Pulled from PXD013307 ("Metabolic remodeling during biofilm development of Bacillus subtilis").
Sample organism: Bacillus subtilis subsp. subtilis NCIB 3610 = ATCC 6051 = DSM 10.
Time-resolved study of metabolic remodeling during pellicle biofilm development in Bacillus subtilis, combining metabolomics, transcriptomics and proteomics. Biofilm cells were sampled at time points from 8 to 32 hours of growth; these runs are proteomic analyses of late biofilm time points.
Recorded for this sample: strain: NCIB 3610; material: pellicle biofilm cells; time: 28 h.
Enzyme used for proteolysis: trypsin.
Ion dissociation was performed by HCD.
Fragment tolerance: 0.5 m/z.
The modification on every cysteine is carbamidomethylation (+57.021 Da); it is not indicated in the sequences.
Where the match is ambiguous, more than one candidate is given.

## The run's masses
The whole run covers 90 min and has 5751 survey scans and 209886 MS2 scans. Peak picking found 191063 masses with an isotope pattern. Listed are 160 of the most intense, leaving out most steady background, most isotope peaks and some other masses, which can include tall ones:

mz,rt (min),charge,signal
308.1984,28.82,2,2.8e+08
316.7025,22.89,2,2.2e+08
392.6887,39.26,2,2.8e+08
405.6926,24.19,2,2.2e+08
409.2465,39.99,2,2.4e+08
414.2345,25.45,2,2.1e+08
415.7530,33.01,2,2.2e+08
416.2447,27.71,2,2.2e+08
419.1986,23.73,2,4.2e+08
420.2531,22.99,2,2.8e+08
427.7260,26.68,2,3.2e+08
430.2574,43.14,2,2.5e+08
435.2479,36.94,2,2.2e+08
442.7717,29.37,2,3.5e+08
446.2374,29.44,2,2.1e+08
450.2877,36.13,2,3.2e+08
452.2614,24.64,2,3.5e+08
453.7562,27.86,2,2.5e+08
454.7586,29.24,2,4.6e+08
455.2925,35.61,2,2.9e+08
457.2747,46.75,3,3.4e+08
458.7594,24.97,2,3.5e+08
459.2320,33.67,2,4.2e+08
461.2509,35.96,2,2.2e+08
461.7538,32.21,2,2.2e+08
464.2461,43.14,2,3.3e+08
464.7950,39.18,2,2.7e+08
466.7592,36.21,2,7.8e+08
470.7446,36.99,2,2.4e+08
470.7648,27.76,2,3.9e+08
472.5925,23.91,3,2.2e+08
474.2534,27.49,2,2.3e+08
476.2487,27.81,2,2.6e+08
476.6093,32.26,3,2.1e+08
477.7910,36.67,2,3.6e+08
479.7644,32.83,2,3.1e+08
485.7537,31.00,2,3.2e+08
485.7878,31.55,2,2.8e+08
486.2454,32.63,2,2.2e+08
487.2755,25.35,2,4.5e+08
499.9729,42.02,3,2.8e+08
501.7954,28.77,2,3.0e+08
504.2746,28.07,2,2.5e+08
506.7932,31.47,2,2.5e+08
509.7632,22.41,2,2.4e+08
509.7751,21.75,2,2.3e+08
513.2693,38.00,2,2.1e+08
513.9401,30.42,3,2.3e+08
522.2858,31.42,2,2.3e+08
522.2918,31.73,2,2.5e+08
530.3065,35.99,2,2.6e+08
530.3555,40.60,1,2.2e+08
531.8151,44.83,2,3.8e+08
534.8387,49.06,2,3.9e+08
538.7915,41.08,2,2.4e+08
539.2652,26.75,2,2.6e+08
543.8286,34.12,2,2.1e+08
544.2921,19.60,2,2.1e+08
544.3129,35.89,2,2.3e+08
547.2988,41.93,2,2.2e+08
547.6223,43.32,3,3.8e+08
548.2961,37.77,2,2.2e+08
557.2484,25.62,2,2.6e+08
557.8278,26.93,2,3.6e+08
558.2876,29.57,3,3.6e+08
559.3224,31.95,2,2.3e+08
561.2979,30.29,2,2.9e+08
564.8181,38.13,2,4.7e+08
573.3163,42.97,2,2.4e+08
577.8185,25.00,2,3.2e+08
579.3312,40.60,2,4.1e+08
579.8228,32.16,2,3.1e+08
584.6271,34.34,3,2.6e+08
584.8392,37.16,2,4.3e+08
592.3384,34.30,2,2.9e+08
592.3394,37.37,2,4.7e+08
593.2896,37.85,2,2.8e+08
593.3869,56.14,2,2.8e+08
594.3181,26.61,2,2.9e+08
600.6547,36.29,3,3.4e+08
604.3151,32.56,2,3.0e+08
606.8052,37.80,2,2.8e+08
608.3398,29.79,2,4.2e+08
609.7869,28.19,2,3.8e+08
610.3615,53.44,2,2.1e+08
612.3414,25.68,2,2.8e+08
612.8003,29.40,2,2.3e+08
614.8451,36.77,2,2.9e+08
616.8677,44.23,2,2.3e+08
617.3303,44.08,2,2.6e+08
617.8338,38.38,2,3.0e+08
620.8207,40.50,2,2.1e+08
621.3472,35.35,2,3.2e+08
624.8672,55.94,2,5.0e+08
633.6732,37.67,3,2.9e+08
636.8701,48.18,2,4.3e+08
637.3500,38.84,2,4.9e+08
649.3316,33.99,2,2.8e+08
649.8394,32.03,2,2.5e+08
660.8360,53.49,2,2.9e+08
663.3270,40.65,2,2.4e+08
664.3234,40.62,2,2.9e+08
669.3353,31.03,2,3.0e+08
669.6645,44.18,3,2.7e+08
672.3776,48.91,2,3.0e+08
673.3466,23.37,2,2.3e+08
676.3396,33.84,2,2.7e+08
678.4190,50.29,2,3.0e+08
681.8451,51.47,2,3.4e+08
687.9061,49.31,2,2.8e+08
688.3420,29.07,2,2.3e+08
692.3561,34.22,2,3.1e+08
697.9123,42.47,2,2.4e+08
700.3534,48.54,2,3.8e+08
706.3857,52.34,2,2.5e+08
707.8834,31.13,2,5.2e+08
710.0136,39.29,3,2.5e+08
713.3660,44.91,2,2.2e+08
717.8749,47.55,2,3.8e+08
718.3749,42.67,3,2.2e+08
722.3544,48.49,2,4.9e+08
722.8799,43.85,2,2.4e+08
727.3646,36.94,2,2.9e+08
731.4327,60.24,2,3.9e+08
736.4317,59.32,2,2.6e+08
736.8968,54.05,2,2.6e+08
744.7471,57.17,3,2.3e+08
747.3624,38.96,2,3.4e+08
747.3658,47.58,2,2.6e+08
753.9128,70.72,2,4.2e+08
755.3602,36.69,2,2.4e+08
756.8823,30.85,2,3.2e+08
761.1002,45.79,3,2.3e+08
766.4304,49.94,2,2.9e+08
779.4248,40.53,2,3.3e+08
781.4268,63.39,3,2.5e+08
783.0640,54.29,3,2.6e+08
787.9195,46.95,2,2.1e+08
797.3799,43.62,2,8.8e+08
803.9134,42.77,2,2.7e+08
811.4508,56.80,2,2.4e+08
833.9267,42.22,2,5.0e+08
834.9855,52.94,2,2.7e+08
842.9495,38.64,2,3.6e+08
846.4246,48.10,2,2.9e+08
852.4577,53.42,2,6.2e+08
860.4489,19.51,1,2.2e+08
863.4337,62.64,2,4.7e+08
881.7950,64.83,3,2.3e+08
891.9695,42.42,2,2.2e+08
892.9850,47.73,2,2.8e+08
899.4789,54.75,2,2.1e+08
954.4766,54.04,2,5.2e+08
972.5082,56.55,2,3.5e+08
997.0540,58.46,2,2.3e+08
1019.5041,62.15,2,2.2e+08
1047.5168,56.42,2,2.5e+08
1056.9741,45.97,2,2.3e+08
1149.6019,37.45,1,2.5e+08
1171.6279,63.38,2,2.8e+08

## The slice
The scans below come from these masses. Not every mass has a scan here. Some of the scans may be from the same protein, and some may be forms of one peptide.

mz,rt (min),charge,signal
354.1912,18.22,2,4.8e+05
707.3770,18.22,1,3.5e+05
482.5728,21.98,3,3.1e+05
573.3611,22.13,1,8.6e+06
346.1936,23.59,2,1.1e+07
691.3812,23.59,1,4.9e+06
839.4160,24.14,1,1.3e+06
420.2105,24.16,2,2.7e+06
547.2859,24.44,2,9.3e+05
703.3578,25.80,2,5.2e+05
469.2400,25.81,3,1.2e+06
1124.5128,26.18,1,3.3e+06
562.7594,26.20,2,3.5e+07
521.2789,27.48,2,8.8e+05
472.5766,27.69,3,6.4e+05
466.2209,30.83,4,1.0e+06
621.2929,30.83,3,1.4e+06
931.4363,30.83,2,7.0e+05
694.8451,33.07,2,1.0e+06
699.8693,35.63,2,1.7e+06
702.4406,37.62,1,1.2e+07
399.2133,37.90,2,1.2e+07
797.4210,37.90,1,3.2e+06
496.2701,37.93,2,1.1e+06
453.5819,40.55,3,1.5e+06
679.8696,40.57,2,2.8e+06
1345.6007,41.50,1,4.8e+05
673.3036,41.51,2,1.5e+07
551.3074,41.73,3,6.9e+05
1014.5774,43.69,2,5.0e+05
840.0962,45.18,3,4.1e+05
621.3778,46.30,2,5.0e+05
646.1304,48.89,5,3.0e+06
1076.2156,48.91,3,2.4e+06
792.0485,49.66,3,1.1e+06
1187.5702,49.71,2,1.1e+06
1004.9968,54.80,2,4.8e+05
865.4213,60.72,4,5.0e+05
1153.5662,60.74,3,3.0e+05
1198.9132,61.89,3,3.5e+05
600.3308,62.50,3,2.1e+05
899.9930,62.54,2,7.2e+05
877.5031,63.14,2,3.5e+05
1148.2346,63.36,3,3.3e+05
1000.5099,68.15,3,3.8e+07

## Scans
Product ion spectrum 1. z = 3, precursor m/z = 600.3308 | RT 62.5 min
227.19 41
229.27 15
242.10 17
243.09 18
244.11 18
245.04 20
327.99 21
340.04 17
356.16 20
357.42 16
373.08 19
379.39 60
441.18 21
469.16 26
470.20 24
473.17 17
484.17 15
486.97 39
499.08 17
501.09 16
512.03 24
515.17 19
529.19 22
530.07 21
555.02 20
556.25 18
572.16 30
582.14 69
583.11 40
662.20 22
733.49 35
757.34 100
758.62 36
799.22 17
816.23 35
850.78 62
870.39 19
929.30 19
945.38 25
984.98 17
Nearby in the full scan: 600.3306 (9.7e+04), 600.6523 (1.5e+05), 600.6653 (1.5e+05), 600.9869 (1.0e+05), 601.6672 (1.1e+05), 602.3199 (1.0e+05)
Peptide candidates:
  WPYALNALLPDDIAVK (confidence 0.90)
From: tRNA pseudouridine synthase A (truA, P70973)
Interpreted peaks: {"y7": 757.34, "y7 2+": 379.39, "y8": 870.39, "y14 2+": 758.62, "b7": 816.23, "b8": 929.30, "b7-NH3": 799.22}

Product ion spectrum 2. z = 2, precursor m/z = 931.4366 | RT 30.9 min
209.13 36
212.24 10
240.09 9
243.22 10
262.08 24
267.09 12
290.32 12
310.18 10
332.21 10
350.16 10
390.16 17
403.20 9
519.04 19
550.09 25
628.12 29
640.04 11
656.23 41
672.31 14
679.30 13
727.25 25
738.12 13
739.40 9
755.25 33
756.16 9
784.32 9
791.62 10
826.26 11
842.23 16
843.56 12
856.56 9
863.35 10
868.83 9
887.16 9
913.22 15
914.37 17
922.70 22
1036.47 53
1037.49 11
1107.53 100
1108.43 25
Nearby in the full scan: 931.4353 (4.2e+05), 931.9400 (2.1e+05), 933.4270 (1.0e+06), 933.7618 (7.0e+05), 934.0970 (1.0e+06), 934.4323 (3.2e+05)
Peptide candidates:
  FNQEHVAGHYEFLDR (confidence 0.99)
From: Uncharacterized protein YjpA (yjpA, O34446)
Interpreted peaks: {"y2": 290.32, "y3": 403.20, "y4": 550.09, "y5": 679.30, "y6": 842.23, "y8": 1036.47, "y9": 1107.53, "y11 2+": 672.31, "b2": 262.08, "b3": 390.16, "b4": 519.04, "b5": 656.23, "b6": 755.25, "b7": 826.26, "b6-NH3": 738.12, "a5": 628.12, "a6": 727.25, "parent-H2O 2+": 922.70, "b6 isotope": 756.16, "y8 isotope": 1037.49, "y9 isotope": 1108.43}

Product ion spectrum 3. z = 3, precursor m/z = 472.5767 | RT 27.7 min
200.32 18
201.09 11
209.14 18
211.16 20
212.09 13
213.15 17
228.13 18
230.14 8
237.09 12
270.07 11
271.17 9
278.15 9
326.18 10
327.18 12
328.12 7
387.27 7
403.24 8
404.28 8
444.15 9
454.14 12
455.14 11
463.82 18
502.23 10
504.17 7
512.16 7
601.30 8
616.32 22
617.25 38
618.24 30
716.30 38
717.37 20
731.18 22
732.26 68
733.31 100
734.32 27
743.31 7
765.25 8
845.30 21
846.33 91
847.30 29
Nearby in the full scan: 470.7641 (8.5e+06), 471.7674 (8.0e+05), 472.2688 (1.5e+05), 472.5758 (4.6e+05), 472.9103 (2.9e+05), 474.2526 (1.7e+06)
Peptide candidates:
  HVIGMITDRDMK (confidence 0.35)
From: Acetoin utilization protein AcuB (acuB, P39066), if the peptide is right
Interpreted peaks: {"y2": 278.15, "y6": 765.25, "b2": 237.09, "b6 2+": 326.18, "b9 2+": 512.16, "a2": 209.14}

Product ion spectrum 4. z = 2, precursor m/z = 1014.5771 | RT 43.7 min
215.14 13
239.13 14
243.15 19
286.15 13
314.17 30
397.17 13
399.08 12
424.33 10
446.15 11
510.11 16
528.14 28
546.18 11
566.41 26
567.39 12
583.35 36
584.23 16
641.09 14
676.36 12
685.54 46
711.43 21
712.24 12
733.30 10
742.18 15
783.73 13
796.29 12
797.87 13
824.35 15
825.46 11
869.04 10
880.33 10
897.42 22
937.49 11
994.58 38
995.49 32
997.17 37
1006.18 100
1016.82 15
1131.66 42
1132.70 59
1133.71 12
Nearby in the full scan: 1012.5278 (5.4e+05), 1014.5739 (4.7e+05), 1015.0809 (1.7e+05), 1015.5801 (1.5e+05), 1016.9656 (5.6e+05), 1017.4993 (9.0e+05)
Peptide candidates:
  ELAMTIHTHGIIQPIVVR (confidence 0.99)
From: Nucleoid occlusion protein (noc, P37524)
Interpreted peaks: {"y5": 583.35, "y6": 711.43, "y8": 937.49, "y9": 994.58, "y10": 1131.66, "y12 2+": 685.54, "y13 2+": 742.18, "b2": 243.15, "b3": 314.17, "b5": 546.18, "b7": 796.29, "b8": 897.42, "b5-H2O": 528.14, "a2": 215.14, "a3": 286.15, "y10 2+ or y5-NH3": 566.41, "y5 isotope": 584.23, "y6 isotope": 712.24}

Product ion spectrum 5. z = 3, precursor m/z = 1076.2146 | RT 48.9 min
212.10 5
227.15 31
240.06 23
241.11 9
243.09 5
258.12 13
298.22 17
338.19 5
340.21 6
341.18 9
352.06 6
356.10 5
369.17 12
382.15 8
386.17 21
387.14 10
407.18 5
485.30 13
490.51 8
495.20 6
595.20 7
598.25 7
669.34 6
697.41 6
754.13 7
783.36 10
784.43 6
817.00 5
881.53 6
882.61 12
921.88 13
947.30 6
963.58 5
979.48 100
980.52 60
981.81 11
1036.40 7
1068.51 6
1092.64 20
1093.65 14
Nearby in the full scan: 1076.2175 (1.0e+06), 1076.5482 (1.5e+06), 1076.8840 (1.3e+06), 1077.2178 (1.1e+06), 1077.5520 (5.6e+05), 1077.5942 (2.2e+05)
Peptide candidates:
  EQEPEIAEHDTNKEEILEIPVNAIVPNR (confidence 0.90)
From: Nucleoid occlusion protein (noc, P37524)
Interpreted peaks: {"y3": 386.17, "y4": 485.30, "y5": 598.25, "y6": 669.34, "y7": 783.36, "y8": 882.61, "y9": 979.48, "y9 2+": 490.51, "y10": 1092.64, "b2": 258.12, "b12 2+": 697.41, "b2-H2O": 240.06, "b5-H2O": 595.20, "b14-H2O 2+": 817.00, "b15-H2O 2+": 881.53, "b3-H2O or y3-NH3": 369.17, "y7 isotope": 784.43, "y9 isotope": 980.52, "y10 isotope": 1093.65}

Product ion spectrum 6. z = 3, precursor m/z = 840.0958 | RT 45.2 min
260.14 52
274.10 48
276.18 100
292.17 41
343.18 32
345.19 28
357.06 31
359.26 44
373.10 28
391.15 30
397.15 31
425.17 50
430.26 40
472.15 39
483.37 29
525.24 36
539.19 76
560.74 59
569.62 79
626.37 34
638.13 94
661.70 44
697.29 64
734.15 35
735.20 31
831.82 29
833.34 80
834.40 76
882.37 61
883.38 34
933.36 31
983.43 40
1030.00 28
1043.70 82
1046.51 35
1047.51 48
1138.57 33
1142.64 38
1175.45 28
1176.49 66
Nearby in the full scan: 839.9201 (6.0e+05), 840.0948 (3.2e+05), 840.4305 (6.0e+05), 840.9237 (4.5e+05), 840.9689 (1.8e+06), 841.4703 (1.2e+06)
Peptide candidates:
  TDSGVHAAGQVIHFDTPLSIPAER (confidence 0.60)
From: tRNA pseudouridine synthase A (truA, P70973), if the peptide is right
Interpreted peaks: {"y4": 472.15, "y8": 882.37, "y9": 983.43, "y19 2+": 1030.00, "y9-H2O 2+": 483.37, "y8 isotope": 883.38}

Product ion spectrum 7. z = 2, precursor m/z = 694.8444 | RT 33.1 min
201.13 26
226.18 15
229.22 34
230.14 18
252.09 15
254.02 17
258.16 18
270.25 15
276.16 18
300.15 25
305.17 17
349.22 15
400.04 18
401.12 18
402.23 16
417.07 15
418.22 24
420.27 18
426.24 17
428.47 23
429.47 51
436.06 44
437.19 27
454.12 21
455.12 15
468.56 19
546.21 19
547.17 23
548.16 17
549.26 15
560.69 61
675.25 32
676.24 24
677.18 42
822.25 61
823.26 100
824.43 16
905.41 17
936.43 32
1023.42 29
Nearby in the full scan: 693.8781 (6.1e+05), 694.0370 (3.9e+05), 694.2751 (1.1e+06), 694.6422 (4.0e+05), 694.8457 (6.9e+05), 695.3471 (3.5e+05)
Peptide candidates:
  [Gln->pyro-Glu]-QASPSIFEENKR (confidence 0.99)
From: Acetoin utilization protein AcuB (acuB, P39066)
Interpreted peaks: {"y3": 417.07, "y4": 546.21, "y5": 675.25, "y6": 822.25, "y9 2+": 560.69, "b3": 270.25, "b5": 454.12, "b3-H2O": 252.09, "b4-H2O": 349.22, "b5-H2O": 436.06, "a5": 426.24}

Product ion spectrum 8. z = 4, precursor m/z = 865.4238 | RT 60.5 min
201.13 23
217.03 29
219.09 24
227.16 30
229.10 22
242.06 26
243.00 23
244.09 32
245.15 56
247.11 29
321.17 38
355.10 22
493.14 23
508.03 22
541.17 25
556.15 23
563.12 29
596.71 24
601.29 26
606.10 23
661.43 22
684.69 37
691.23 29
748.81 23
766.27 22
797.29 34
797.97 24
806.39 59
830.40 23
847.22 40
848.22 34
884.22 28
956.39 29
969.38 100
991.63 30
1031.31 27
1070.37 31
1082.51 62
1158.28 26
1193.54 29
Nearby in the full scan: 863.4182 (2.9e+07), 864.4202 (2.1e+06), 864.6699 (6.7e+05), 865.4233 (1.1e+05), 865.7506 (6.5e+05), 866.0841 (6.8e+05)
Peptide candidates:
  EGHAIM[Oxidation]AGTFLGEFAESTPWVHLDIAGTATANK (confidence 0.90)
From: Probable cytosol aminopeptidase (pepA, O32106)
Interpreted peaks: {"y4 2+": 217.03, "y14 2+": 748.81, "y15 2+": 797.29, "y18 2+": 956.39, "y19 2+": 991.63, "y19 3+": 661.43, "y22 2+": 1158.28, "b5": 508.03, "b9": 884.22, "b10": 1031.31, "b12 2+": 601.29, "y2-NH3": 244.09, "b16-H2O 2+": 830.40, "b22 2+ or y12-H2O": 1193.54}

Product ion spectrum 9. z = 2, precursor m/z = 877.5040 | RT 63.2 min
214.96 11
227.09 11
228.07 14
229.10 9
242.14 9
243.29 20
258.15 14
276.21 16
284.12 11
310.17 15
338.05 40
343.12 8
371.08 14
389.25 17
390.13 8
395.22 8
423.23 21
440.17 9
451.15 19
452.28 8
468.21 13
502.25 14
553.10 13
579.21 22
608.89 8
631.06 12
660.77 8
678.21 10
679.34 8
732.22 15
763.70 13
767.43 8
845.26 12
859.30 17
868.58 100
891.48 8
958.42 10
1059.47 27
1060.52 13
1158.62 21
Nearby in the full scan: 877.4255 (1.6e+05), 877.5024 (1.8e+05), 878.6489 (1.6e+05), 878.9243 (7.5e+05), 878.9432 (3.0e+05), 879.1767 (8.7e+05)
Peptide candidates:
  QPELQVTLLTEIIEK (confidence 0.99)
From: Nucleoid occlusion protein (noc, P37524)
Interpreted peaks: {"y2": 276.21, "y3": 389.25, "y4": 502.25, "y5": 631.06, "y6": 732.22, "y7": 845.26, "y7 2+": 423.23, "y8": 958.42, "y9": 1059.47, "y10": 1158.62, "b4": 468.21, "y2-H2O": 258.15, "y3-H2O": 371.08, "b3-NH3": 338.05, "b4-NH3": 451.15, "b5-NH3": 579.21, "b6-NH3": 678.21, "b8-H2O": 891.48, "a4": 440.17, "parent-H2O 2+": 868.58, "y9 isotope": 1060.52}

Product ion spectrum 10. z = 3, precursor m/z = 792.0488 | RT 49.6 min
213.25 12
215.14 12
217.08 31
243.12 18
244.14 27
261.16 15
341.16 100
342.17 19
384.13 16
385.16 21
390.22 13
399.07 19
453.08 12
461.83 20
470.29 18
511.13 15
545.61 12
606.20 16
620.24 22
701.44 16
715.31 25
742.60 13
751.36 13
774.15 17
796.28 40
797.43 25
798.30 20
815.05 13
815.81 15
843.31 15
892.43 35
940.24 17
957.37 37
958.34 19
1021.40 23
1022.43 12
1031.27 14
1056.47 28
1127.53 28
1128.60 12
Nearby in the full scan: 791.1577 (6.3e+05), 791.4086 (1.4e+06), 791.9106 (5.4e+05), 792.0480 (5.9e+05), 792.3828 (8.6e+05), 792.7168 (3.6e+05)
Peptide candidates:
  SEMEELGMGGILAVNQGSTEPPK (confidence 0.99)
From: Probable cytosol aminopeptidase (pepA, O32106)
Interpreted peaks: {"y2": 244.14, "y3": 341.16, "y4": 470.29, "y7": 715.31, "y8": 843.31, "y9": 957.37, "y10": 1056.47, "y11": 1127.53, "b2": 217.08, "b5": 606.20, "b10": 1021.40, "y9 isotope": 958.34, "b10 isotope": 1022.43, "y11 isotope": 1128.60}

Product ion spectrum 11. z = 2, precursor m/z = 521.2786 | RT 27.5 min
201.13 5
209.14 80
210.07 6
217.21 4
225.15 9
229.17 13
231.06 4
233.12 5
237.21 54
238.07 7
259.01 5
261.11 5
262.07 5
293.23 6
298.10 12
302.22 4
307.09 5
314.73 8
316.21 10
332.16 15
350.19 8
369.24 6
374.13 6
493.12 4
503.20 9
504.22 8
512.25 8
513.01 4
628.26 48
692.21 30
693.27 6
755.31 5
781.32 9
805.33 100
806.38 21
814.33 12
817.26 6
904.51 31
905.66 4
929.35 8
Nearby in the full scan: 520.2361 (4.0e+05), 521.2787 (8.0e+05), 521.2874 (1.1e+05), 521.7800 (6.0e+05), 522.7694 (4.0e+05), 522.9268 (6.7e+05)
Peptide candidates:
  HVIGMITDR (confidence 0.99)
From: Acetoin utilization protein AcuB (acuB, P39066)
Interpreted peaks: {"y6": 692.21, "y7": 805.33, "y8": 904.51, "b2": 237.21, "b3": 350.19, "y3-NH3": 374.13, "b3-H2O": 332.16, "a2": 209.14, "parent-H2O 2+": 512.25, "y6 isotope": 693.27, "y7 isotope": 806.38, "y8 isotope": 905.66}

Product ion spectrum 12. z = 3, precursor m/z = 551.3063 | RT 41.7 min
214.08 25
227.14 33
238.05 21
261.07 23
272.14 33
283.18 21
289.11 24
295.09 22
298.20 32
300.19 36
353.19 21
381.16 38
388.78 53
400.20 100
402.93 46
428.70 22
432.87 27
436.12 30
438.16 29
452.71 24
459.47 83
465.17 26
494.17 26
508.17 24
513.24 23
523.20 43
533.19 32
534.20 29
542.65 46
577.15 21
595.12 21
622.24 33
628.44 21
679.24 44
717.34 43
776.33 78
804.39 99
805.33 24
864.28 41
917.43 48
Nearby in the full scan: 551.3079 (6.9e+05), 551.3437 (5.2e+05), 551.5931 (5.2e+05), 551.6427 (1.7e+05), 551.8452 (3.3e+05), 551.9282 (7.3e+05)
Peptide candidates: unknown

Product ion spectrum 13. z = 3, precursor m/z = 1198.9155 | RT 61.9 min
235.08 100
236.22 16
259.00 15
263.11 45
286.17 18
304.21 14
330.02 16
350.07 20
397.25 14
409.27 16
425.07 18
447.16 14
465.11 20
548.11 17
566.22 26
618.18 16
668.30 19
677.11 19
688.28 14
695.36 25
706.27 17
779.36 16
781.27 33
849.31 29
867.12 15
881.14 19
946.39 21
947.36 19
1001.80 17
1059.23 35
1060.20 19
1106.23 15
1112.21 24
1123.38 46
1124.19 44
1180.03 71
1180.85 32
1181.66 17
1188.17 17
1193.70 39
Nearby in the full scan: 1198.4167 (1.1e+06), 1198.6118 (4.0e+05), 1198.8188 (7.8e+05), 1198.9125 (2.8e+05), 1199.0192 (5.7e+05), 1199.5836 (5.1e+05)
Peptide candidates:
  DFSDTETASVALIENLQREELSSIEEAHAYAR (confidence 0.99)
From: Nucleoid occlusion protein (noc, P37524)
Interpreted peaks: {"y3": 409.27, "y6": 688.28, "y8": 946.39, "y17 2+": 1001.80, "y17 3+": 668.30, "y18 3+": 706.27, "y19 2+": 1123.38, "y20 2+": 1180.03, "b2": 263.11, "b3": 350.07, "b4": 465.11, "b5": 566.22, "b6": 695.36, "b8": 867.12, "b4-H2O": 447.16, "b5-H2O": 548.11, "b6-H2O": 677.11, "b8-H2O": 849.31, "a2": 235.08, "y15 2+ or y23 3+": 881.14}

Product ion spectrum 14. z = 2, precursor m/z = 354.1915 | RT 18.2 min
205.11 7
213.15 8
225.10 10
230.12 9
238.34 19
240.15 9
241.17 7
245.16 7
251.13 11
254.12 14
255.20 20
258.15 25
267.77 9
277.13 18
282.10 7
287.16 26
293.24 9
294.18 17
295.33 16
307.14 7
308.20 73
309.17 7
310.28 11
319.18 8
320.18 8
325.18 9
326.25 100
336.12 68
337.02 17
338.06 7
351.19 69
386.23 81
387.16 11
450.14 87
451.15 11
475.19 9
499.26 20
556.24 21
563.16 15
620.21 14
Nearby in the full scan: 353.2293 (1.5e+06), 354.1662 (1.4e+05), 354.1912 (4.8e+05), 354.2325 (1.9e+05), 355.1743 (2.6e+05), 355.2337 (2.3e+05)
Peptide candidates:
  SGIVGM[Oxidation]K (confidence 0.99)
From: Probable cytosol aminopeptidase (pepA, O32106)
Interpreted peaks: {"y2": 294.18, "y3": 351.19, "y4": 450.14, "y5": 563.16, "y5 2+": 282.10, "y6": 620.21, "b3": 258.15, "y2-NH3": 277.13, "b3-H2O": 240.15, "a3": 230.12, "y4 isotope": 451.15}

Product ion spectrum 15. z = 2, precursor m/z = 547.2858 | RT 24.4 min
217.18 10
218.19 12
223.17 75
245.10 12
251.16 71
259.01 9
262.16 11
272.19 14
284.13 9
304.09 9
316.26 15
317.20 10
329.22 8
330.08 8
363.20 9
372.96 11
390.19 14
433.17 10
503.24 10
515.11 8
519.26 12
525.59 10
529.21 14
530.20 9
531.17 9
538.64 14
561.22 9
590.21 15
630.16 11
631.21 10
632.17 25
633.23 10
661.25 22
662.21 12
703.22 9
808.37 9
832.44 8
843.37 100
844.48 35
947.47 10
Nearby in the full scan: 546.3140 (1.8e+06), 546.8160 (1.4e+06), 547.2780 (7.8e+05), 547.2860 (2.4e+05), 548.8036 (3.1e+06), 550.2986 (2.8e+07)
Peptide candidates:
  HLPVVDEER (confidence 0.90)
From: Acetoin utilization protein AcuB (acuB, P39066)
Interpreted peaks: {"y2": 304.09, "y3": 433.17, "y7": 843.37, "b2": 251.16, "b6": 661.25, "y5-NH3": 630.16, "a2": 223.17, "b6 isotope": 662.21, "y7 isotope": 844.48}

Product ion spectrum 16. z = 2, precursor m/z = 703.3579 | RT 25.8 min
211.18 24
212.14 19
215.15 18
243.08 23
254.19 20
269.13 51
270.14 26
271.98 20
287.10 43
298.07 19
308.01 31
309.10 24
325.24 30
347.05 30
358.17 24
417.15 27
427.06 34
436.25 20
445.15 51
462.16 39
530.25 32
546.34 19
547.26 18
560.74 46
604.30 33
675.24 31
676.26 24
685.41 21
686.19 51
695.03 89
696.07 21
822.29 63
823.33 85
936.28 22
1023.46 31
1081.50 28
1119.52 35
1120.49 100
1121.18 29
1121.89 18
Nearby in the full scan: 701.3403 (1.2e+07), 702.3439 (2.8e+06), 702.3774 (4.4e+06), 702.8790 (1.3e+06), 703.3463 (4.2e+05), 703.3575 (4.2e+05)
Against scan 7, the neutral mass is about 17.03 Da heavier. Recurring here: scan 7's y3, y4, y5, y6 and y9 2+. Moved by the same mass: that scan's b3 to 287.10.
Peptide candidates:
  QASPSIFEENKR (confidence 0.99)
From: Acetoin utilization protein AcuB (acuB, P39066)
Interpreted peaks: {"y3": 417.15, "y4": 546.34, "y5": 675.24, "y6": 822.29, "y9": 1119.52, "y9 2+": 560.74, "y10 2+": 604.30, "b3": 287.10, "b3-H2O": 269.13}

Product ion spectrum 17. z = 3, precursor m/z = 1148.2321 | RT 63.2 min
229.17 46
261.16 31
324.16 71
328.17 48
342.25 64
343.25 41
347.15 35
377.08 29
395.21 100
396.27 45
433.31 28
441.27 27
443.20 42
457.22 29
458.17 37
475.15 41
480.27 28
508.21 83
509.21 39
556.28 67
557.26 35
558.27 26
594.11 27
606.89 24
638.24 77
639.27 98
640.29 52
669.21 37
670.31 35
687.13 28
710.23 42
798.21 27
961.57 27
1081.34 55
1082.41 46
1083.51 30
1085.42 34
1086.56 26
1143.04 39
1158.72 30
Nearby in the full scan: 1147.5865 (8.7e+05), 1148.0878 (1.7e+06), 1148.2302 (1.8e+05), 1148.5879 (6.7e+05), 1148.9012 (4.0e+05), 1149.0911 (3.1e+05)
Peptide candidates:
  EGHAIMAGTFLGEFAESTPWVHLDIAGTATANK (confidence 0.90)
From: Probable cytosol aminopeptidase (pepA, O32106)
Interpreted peaks: {"y2": 261.16, "y4": 433.31, "y10": 961.57, "b3": 324.16, "b4": 395.21, "b5": 508.21, "b6": 639.27, "b7": 710.23, "b4-H2O": 377.08, "a5": 480.27, "b5 isotope": 509.21, "b6 isotope": 640.29}

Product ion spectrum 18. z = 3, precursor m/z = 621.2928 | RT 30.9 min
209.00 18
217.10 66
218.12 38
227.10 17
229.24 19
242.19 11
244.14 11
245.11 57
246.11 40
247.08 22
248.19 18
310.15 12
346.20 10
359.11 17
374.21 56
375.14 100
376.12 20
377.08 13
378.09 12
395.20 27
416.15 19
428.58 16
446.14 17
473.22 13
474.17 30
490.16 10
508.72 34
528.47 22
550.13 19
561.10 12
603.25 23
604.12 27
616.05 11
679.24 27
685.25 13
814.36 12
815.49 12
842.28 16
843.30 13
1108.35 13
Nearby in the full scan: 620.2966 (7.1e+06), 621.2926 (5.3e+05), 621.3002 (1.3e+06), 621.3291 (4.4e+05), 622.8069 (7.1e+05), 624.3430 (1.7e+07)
Same neutral mass as scan 2, in a different charge state and at about the same time. The peaks in common include scan 2's y4, y5 and y6.
Peptide candidates:
  FNQEHVAGHYEFLDR (confidence 0.90)
From: Uncharacterized protein YjpA (yjpA, O34446)
Interpreted peaks: {"y4": 550.13, "y5": 679.24, "y6": 842.28, "y7 2+": 490.16, "y8 3+": 346.20, "y10 2+": 604.12, "b10 3+": 395.20, "b2-H2O": 244.14}

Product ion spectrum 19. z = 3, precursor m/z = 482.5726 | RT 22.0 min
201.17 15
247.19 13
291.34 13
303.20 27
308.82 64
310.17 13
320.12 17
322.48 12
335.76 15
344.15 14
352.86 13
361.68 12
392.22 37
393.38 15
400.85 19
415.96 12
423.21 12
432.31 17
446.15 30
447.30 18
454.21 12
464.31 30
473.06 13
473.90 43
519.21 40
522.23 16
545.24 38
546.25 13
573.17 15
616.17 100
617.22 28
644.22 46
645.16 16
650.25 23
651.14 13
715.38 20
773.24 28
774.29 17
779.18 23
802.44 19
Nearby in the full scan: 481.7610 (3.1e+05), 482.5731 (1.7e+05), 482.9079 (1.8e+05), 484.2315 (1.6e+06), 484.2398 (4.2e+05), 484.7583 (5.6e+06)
Peptide candidates:
  NGHHVVWPSEQR (confidence 0.99)
From: Acetoin utilization protein AcuB (acuB, P39066)
Interpreted peaks: {"y2": 303.20, "y3": 432.31, "y4": 519.21, "y5": 616.17, "y6": 802.44, "b4": 446.15, "b5": 545.24, "b6": 644.22, "b7 2+": 415.96, "b8 2+": 464.31, "y5 2+ or b3": 308.82, "b5 isotope": 546.25, "y5 isotope": 617.22, "b6 isotope": 645.16}

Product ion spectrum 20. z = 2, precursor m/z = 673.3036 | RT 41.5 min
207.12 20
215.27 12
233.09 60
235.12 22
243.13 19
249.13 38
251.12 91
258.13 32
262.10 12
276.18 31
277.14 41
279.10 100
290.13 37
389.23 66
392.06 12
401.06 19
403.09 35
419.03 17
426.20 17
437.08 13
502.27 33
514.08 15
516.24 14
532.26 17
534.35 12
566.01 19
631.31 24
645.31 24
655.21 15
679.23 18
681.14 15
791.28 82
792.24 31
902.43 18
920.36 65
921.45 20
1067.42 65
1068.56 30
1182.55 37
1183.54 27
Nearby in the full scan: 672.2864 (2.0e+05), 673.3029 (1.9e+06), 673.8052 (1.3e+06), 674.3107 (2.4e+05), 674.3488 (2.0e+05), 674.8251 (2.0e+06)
Peptide candidates:
  YDFECEILEK (confidence 0.99)
From: Probable cytosol aminopeptidase (pepA, O32106)
Interpreted peaks: {"y2": 276.18, "y3": 389.23, "y4": 502.27, "y5": 631.31, "y6": 791.28, "y7": 920.36, "y8": 1067.42, "y8 2+": 534.35, "y9": 1182.55, "b2": 279.10, "b3": 426.20, "y2-H2O": 258.13, "y7-H2O": 902.43, "a2": 251.12, "y6 isotope": 792.24, "y7 isotope": 921.45, "y8 isotope": 1068.56, "y9 isotope": 1183.54}

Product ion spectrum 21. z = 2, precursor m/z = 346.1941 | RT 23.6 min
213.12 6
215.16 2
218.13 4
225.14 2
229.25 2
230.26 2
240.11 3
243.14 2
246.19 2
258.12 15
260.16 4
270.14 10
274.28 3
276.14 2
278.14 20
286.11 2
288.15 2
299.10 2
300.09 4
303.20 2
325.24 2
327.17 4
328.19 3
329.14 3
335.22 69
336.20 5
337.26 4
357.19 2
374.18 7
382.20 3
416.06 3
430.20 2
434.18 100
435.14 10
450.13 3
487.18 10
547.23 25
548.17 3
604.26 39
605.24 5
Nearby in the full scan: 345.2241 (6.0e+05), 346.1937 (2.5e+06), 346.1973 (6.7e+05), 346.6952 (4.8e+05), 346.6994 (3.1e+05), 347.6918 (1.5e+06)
Compared with scan 14, this peptide measures about 15.99 Da lighter. Recurring here: scan 14's b3. Moved by the same mass: scan 14's y2 to 278.14, y3 to 335.22, y4 to 434.18, y5 to 547.23, y6 to 604.26.
Peptide candidates:
  SGIVGMK (confidence 0.99)
From: Probable cytosol aminopeptidase (pepA, O32106)
Interpreted peaks: {"y2": 278.14, "y3": 335.22, "y4": 434.18, "y5": 547.23, "y6": 604.26, "b3": 258.12, "b4": 357.19, "y2-H2O": 260.16, "b3-H2O": 240.11, "a4": 329.14, "y4 isotope": 435.14, "y5 isotope": 548.17, "y6 isotope": 605.24}

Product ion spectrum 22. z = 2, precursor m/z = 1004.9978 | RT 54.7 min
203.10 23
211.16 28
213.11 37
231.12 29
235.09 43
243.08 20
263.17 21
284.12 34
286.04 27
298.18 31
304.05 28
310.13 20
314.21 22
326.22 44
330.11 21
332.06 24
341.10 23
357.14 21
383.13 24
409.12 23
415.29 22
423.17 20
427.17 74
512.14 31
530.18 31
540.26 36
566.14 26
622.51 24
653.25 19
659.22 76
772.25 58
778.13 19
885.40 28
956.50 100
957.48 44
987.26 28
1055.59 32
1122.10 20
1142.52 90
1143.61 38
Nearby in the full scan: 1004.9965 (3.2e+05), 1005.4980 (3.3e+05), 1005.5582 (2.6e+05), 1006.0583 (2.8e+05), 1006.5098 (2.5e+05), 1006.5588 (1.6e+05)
Peptide candidates:
  DFSDTETASVALIENLQR (confidence 0.99)
From: Nucleoid occlusion protein (noc, P37524)
Interpreted peaks: {"y4": 530.18, "y5": 659.22, "y6": 772.25, "y7": 885.40, "y8": 956.50, "y9": 1055.59, "y10": 1142.52, "b2": 263.17, "b5": 566.14, "y2-NH3": 286.04, "y4-H2O": 512.14, "b3-H2O": 332.06, "b7-H2O": 778.13, "a2": 235.09, "y8 isotope": 957.48, "y10 isotope": 1143.61}

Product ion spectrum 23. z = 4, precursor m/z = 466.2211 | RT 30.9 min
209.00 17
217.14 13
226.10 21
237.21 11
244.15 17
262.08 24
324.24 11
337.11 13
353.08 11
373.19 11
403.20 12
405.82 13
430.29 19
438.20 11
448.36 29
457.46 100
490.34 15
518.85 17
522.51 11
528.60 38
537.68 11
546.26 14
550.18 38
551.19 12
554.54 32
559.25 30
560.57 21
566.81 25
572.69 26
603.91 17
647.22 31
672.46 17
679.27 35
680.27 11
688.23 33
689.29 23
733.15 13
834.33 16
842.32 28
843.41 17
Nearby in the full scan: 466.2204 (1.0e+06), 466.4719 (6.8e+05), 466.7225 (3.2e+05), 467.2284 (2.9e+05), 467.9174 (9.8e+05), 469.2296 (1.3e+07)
Same neutral mass as scan 18, in a different charge state and at about the same time. Shared peaks include scan 18's y4, y5, y6, y7 2+ and y10 2+.
Peptide candidates:
  FNQEHVAGHYEFLDR (confidence 0.99)
From: Uncharacterized protein YjpA (yjpA, O34446)
Interpreted peaks: {"y3": 403.20, "y4": 550.18, "y5": 679.27, "y6": 842.32, "y7 2+": 490.34, "y8 2+": 518.85, "y9 2+": 554.54, "y10 2+": 603.91, "y11 2+": 672.46, "b2": 262.08, "y4 isotope": 551.19, "y5 isotope": 680.27, "y6 isotope": 843.41}

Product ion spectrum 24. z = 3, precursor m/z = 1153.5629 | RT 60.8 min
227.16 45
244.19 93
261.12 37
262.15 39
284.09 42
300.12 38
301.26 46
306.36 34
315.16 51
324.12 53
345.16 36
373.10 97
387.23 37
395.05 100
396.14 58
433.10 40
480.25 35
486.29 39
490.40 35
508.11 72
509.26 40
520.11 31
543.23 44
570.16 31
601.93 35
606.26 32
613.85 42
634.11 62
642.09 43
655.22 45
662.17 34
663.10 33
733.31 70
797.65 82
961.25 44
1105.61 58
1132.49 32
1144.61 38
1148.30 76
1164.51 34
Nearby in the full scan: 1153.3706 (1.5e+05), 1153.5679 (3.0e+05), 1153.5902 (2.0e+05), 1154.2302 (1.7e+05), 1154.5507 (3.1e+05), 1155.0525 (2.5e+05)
Relative to scan 17, the neutral mass is about 15.99 Da heavier. Shared peaks include that scan's b3, b4, b5, y2, y4 and y10. Moved by the same mass: that scan's b6 to 655.22.
Peptide candidates:
  EGHAIM[Oxidation]AGTFLGEFAESTPWVHLDIAGTATANK (confidence 0.90)
From: Probable cytosol aminopeptidase (pepA, O32106)
Interpreted peaks: {"y2": 261.12, "y4": 433.10, "y7": 662.17, "y8": 733.31, "y10": 961.25, "b3": 324.12, "b4": 395.05, "b5": 508.11, "b6": 655.22}

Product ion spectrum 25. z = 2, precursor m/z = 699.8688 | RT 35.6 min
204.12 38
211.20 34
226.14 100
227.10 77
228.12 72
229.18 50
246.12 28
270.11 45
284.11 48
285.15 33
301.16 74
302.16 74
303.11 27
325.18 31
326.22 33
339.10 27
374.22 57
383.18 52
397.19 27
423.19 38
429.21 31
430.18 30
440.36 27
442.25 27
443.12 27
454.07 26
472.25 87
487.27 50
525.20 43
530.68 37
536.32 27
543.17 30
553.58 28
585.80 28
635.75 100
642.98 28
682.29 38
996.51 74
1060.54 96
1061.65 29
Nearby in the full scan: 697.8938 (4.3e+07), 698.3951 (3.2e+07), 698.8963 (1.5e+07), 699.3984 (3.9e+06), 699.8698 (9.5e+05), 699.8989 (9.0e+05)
Peptide candidates:
  LPQPVQEAIM[Oxidation]EK (confidence 0.90)
From: Nucleoid occlusion protein (noc, P37524)
Interpreted peaks: {"y3": 423.19, "y4": 536.32, "y9": 1060.54, "y9 2+": 530.68, "b2": 211.20, "b3": 339.10, "y10-H2O 2+": 585.80, "y9 isotope": 1061.65}

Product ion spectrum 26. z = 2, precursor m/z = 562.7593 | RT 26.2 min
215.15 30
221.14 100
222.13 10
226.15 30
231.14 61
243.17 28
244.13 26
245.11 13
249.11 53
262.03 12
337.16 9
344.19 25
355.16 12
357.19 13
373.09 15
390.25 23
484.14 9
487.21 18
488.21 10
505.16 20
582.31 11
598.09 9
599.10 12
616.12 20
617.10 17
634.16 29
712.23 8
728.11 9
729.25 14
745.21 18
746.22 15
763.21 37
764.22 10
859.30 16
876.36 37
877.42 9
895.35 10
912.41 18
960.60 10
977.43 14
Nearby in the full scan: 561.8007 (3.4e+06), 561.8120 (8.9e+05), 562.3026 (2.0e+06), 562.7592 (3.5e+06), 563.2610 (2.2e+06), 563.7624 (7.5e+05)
Peptide candidates:
  FTLEEDKNE (confidence 0.99)
From: Probable cytosol aminopeptidase (pepA, O32106)
Interpreted peaks: {"y2": 262.03, "y3": 390.25, "y4": 505.16, "y5": 634.16, "y6": 763.21, "y7": 876.36, "b2": 249.11, "y4-H2O": 487.21, "y7-NH3": 859.30, "b2-H2O": 231.14, "b3-H2O": 344.19, "a2": 221.14, "y3-NH3 or y6-H2O 2+": 373.09, "y8 or b8": 977.43, "y6 isotope": 764.22, "y7 isotope": 877.42}

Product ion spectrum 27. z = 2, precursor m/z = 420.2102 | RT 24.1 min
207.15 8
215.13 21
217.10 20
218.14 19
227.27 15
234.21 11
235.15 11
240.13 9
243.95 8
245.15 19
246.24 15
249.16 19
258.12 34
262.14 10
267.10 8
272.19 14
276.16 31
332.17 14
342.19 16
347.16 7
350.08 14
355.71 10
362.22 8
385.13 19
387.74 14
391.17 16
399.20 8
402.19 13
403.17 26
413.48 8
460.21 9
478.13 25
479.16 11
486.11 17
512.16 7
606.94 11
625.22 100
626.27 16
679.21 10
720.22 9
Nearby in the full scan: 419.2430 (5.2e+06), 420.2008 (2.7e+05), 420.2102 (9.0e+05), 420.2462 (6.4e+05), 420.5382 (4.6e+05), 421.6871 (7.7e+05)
Peptide candidates:
  TIFSDEK (confidence 0.98)
From: Nucleoid occlusion protein (noc, P37524)
Interpreted peaks: {"y2": 276.16, "y3": 391.17, "y4": 478.13, "y5": 625.22, "b2": 215.13, "b3": 362.22, "y2-H2O": 258.12, "y4-H2O": 460.21, "y5 isotope": 626.27}

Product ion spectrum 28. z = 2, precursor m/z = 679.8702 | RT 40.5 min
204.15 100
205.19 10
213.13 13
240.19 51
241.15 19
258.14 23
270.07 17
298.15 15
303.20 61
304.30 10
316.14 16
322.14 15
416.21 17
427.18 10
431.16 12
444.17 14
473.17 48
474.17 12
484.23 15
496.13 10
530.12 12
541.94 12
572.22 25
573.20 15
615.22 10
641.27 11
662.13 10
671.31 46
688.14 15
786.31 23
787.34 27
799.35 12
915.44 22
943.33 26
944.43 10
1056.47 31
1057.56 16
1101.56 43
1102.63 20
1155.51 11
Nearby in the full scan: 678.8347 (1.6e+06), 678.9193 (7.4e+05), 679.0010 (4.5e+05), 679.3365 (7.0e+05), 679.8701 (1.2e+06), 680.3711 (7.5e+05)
Peptide candidates:
  KEWEDVVGLVGK (confidence 0.99)
From: Probable cytosol aminopeptidase (pepA, O32106)
Interpreted peaks: {"y2": 204.15, "y3": 303.20, "y5": 473.17, "y6": 572.22, "y8": 786.31, "y9": 915.44, "y10": 1101.56, "b2": 258.14, "b3": 444.17, "b5": 688.14, "b6": 787.34, "b8": 943.33, "b9": 1056.47, "b10": 1155.51, "b2-H2O": 240.19, "b3-NH3": 427.18, "y4 or a3": 416.21, "y5 isotope": 474.17, "b8 isotope": 944.43, "b9 isotope": 1057.56, "y10 isotope": 1102.63}

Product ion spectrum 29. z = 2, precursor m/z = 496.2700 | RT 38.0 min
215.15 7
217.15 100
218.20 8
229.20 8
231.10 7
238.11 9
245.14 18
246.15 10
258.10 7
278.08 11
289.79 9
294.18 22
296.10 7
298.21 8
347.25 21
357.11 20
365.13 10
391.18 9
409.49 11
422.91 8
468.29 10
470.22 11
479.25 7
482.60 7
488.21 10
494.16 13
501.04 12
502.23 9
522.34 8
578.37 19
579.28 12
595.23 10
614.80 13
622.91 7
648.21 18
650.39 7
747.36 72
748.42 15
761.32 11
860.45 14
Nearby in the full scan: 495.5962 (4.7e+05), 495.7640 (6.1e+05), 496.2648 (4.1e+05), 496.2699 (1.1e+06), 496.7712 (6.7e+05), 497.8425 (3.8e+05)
Peptide candidates:
  MIVEQIMK (confidence 0.85)
From: Acetoin utilization protein AcuB (acuB, P39066)
Interpreted peaks: {"y2": 278.08, "y3": 391.18, "y5": 648.21, "y6": 747.36, "y7": 860.45, "b2": 245.14, "a2": 217.15, "y6 isotope": 748.42}

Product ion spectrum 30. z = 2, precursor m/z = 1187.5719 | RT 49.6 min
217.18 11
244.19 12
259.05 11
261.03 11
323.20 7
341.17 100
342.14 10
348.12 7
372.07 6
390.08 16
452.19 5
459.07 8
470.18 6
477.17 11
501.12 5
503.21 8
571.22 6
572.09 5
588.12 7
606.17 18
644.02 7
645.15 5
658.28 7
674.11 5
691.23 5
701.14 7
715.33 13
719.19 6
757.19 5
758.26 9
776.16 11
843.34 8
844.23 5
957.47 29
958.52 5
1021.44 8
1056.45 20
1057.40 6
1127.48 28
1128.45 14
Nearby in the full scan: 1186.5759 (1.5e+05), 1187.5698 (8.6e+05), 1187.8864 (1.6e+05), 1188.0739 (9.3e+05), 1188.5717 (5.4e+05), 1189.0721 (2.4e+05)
Same neutral mass as scan 10, in a different charge state and at about the same time. Recurring here: that scan's y2, y3, y4, y7, y8, y9, y10 and y11.
Peptide candidates:
  SEMEELGMGGILAVNQGSTEPPK (confidence 0.99)
From: Probable cytosol aminopeptidase (pepA, O32106)
Interpreted peaks: {"y2": 244.19, "y3": 341.17, "y4": 470.18, "y5": 571.22, "y6": 658.28, "y7": 715.33, "y8": 843.34, "y9": 957.47, "y10": 1056.45, "y11": 1127.48, "b2": 217.18, "b3": 348.12, "b4": 477.17, "b5": 606.17, "b6": 719.19, "b7": 776.16, "b10": 1021.44, "y3-H2O": 323.20, "y4-H2O": 452.19, "b4-H2O": 459.07, "b5-H2O": 588.12, "b6-H2O": 701.14, "b7-H2O": 758.26, "a6": 691.23, "y9 isotope": 958.52, "y10 isotope": 1057.40, "y11 isotope": 1128.45}

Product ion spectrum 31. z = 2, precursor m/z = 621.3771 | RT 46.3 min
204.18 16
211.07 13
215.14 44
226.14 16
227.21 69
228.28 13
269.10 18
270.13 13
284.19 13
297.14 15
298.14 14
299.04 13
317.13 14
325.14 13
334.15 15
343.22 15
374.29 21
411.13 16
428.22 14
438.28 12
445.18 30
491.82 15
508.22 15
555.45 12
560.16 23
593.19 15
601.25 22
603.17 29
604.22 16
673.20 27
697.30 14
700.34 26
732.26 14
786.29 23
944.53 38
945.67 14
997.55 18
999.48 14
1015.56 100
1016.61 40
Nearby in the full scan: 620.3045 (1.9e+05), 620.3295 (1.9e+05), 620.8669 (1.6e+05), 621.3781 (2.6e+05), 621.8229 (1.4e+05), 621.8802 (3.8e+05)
Peptide candidates:
  IIAGTLLDAGIGK (confidence 0.99)
From: tRNA pseudouridine synthase A (truA, P70973)
Interpreted peaks: {"y2": 204.18, "y3": 317.13, "y4": 374.29, "y5": 445.18, "y6": 560.16, "y7": 673.20, "y8": 786.29, "y10": 944.53, "y11": 1015.56, "y11 2+": 508.22, "b2": 227.21, "y11-H2O": 997.55, "b5-H2O": 438.28, "a5 or y5-NH3": 428.22, "y10 isotope": 945.67, "y11 isotope": 1016.61}

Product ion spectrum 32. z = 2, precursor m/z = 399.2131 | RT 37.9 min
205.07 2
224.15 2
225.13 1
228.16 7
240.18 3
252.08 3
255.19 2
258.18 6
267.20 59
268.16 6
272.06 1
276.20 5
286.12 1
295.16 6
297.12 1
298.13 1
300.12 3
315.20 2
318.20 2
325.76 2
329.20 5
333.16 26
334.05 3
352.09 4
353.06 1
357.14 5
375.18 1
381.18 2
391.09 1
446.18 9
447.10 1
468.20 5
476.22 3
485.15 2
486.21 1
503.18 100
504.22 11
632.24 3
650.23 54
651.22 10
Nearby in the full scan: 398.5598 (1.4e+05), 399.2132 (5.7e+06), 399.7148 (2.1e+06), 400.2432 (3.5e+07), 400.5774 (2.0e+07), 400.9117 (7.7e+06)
Peptide candidates:
  FFGLGEK (confidence 0.99)
From: Nucleoid occlusion protein (noc, P37524)
Interpreted peaks: {"y2": 276.20, "y3": 333.16, "y4": 446.18, "y5": 503.18, "y5 2+": 252.08, "y6": 650.23, "b2": 295.16, "b3": 352.09, "y5-H2O": 485.15, "y6-H2O": 632.24, "a2": 267.20}

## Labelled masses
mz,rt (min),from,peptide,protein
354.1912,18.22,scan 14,SGIVGM[Oxidation]K,pepA
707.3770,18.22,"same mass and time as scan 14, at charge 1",SGIVGM[Oxidation]K,pepA
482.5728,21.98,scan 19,NGHHVVWPSEQR,acuB
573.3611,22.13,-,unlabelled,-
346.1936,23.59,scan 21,SGIVGMK,pepA
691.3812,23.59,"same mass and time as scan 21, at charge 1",SGIVGMK,pepA
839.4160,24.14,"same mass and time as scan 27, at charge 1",TIFSDEK,noc
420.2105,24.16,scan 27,TIFSDEK,noc
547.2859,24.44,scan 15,HLPVVDEER,acuB
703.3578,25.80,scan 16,QASPSIFEENKR,acuB
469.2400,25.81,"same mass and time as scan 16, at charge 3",QASPSIFEENKR,acuB
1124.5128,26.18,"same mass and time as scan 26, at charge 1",FTLEEDKNE,pepA
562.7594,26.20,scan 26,FTLEEDKNE,pepA
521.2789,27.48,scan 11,HVIGMITDR,acuB
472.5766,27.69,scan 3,HVIGMITDRDMK (only a guess),"acuB, if the peptide is right"
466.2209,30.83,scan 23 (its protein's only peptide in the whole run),FNQEHVAGHYEFLDR,yjpA (rests on one peptide)
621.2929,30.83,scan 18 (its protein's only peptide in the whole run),FNQEHVAGHYEFLDR,yjpA (rests on one peptide)
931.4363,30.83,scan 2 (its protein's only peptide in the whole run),FNQEHVAGHYEFLDR,yjpA (rests on one peptide)
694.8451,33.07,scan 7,[Gln->pyro-Glu]-QASPSIFEENKR,acuB
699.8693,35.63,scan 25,LPQPVQEAIM[Oxidation]EK,noc
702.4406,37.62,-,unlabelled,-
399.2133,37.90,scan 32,FFGLGEK,noc
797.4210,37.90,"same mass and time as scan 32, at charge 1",FFGLGEK,noc
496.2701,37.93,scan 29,MIVEQIMK,acuB
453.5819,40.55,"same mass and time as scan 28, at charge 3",KEWEDVVGLVGK,pepA
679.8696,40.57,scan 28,KEWEDVVGLVGK,pepA
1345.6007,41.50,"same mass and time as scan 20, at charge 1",YDFECEILEK,pepA
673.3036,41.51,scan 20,YDFECEILEK,pepA
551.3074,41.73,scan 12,unlabelled,-
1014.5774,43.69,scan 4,ELAMTIHTHGIIQPIVVR,noc
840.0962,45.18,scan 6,TDSGVHAAGQVIHFDTPLSIPAER (uncertain),"truA, if the peptide is right"
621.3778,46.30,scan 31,IIAGTLLDAGIGK,truA
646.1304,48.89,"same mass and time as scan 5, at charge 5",EQEPEIAEHDTNKEEILEIPVNAIVPNR,noc
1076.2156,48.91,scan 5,EQEPEIAEHDTNKEEILEIPVNAIVPNR,noc
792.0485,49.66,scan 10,SEMEELGMGGILAVNQGSTEPPK,pepA
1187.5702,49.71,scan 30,SEMEELGMGGILAVNQGSTEPPK,pepA
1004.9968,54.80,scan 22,DFSDTETASVALIENLQR,noc
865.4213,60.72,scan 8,EGHAIM[Oxidation]AGTFLGEFAESTPWVHLDIAGTATANK,pepA
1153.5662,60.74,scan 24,EGHAIM[Oxidation]AGTFLGEFAESTPWVHLDIAGTATANK,pepA
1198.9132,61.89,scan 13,DFSDTETASVALIENLQREELSSIEEAHAYAR,noc
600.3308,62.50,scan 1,WPYALNALLPDDIAVK,truA
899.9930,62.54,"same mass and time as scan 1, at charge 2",WPYALNALLPDDIAVK,truA
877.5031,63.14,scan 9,QPELQVTLLTEIIEK,noc
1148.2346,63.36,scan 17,EGHAIMAGTFLGEFAESTPWVHLDIAGTATANK,pepA
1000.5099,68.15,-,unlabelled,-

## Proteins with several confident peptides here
- Scans 1 and 31: 2 peptides of tRNA pseudouridine synthase A (truA, P70973). These scans cover residues 76-91 and 199-211 of its 247 residues. Scan 6 may belong here too.
- Scans 4, 5, 9, 13, 22, 25, 27 and 32: 8 peptides of Nucleoid occlusion protein (noc, P37524). These scans cover residues 8-42, 47-53, 56-73, 107-138, 170-181 and 196-210 of its 283 residues.
- Scans 7, 11, 15, 16, 19 and 29: 5 peptides of Acetoin utilization protein AcuB (acuB, P39066). These scans cover residues 1-8, 34-51, 55-66 and 200-211 of its 214 residues. Scan 3 may belong here too.
- Scans 8, 10, 14, 17, 20, 21, 24, 26, 28 and 30: 6 peptides of Probable cytosol aminopeptidase (pepA, O32106). These scans cover residues 208-240, 250-261, 276-282, 436-468 and 492-500 of its 500 residues.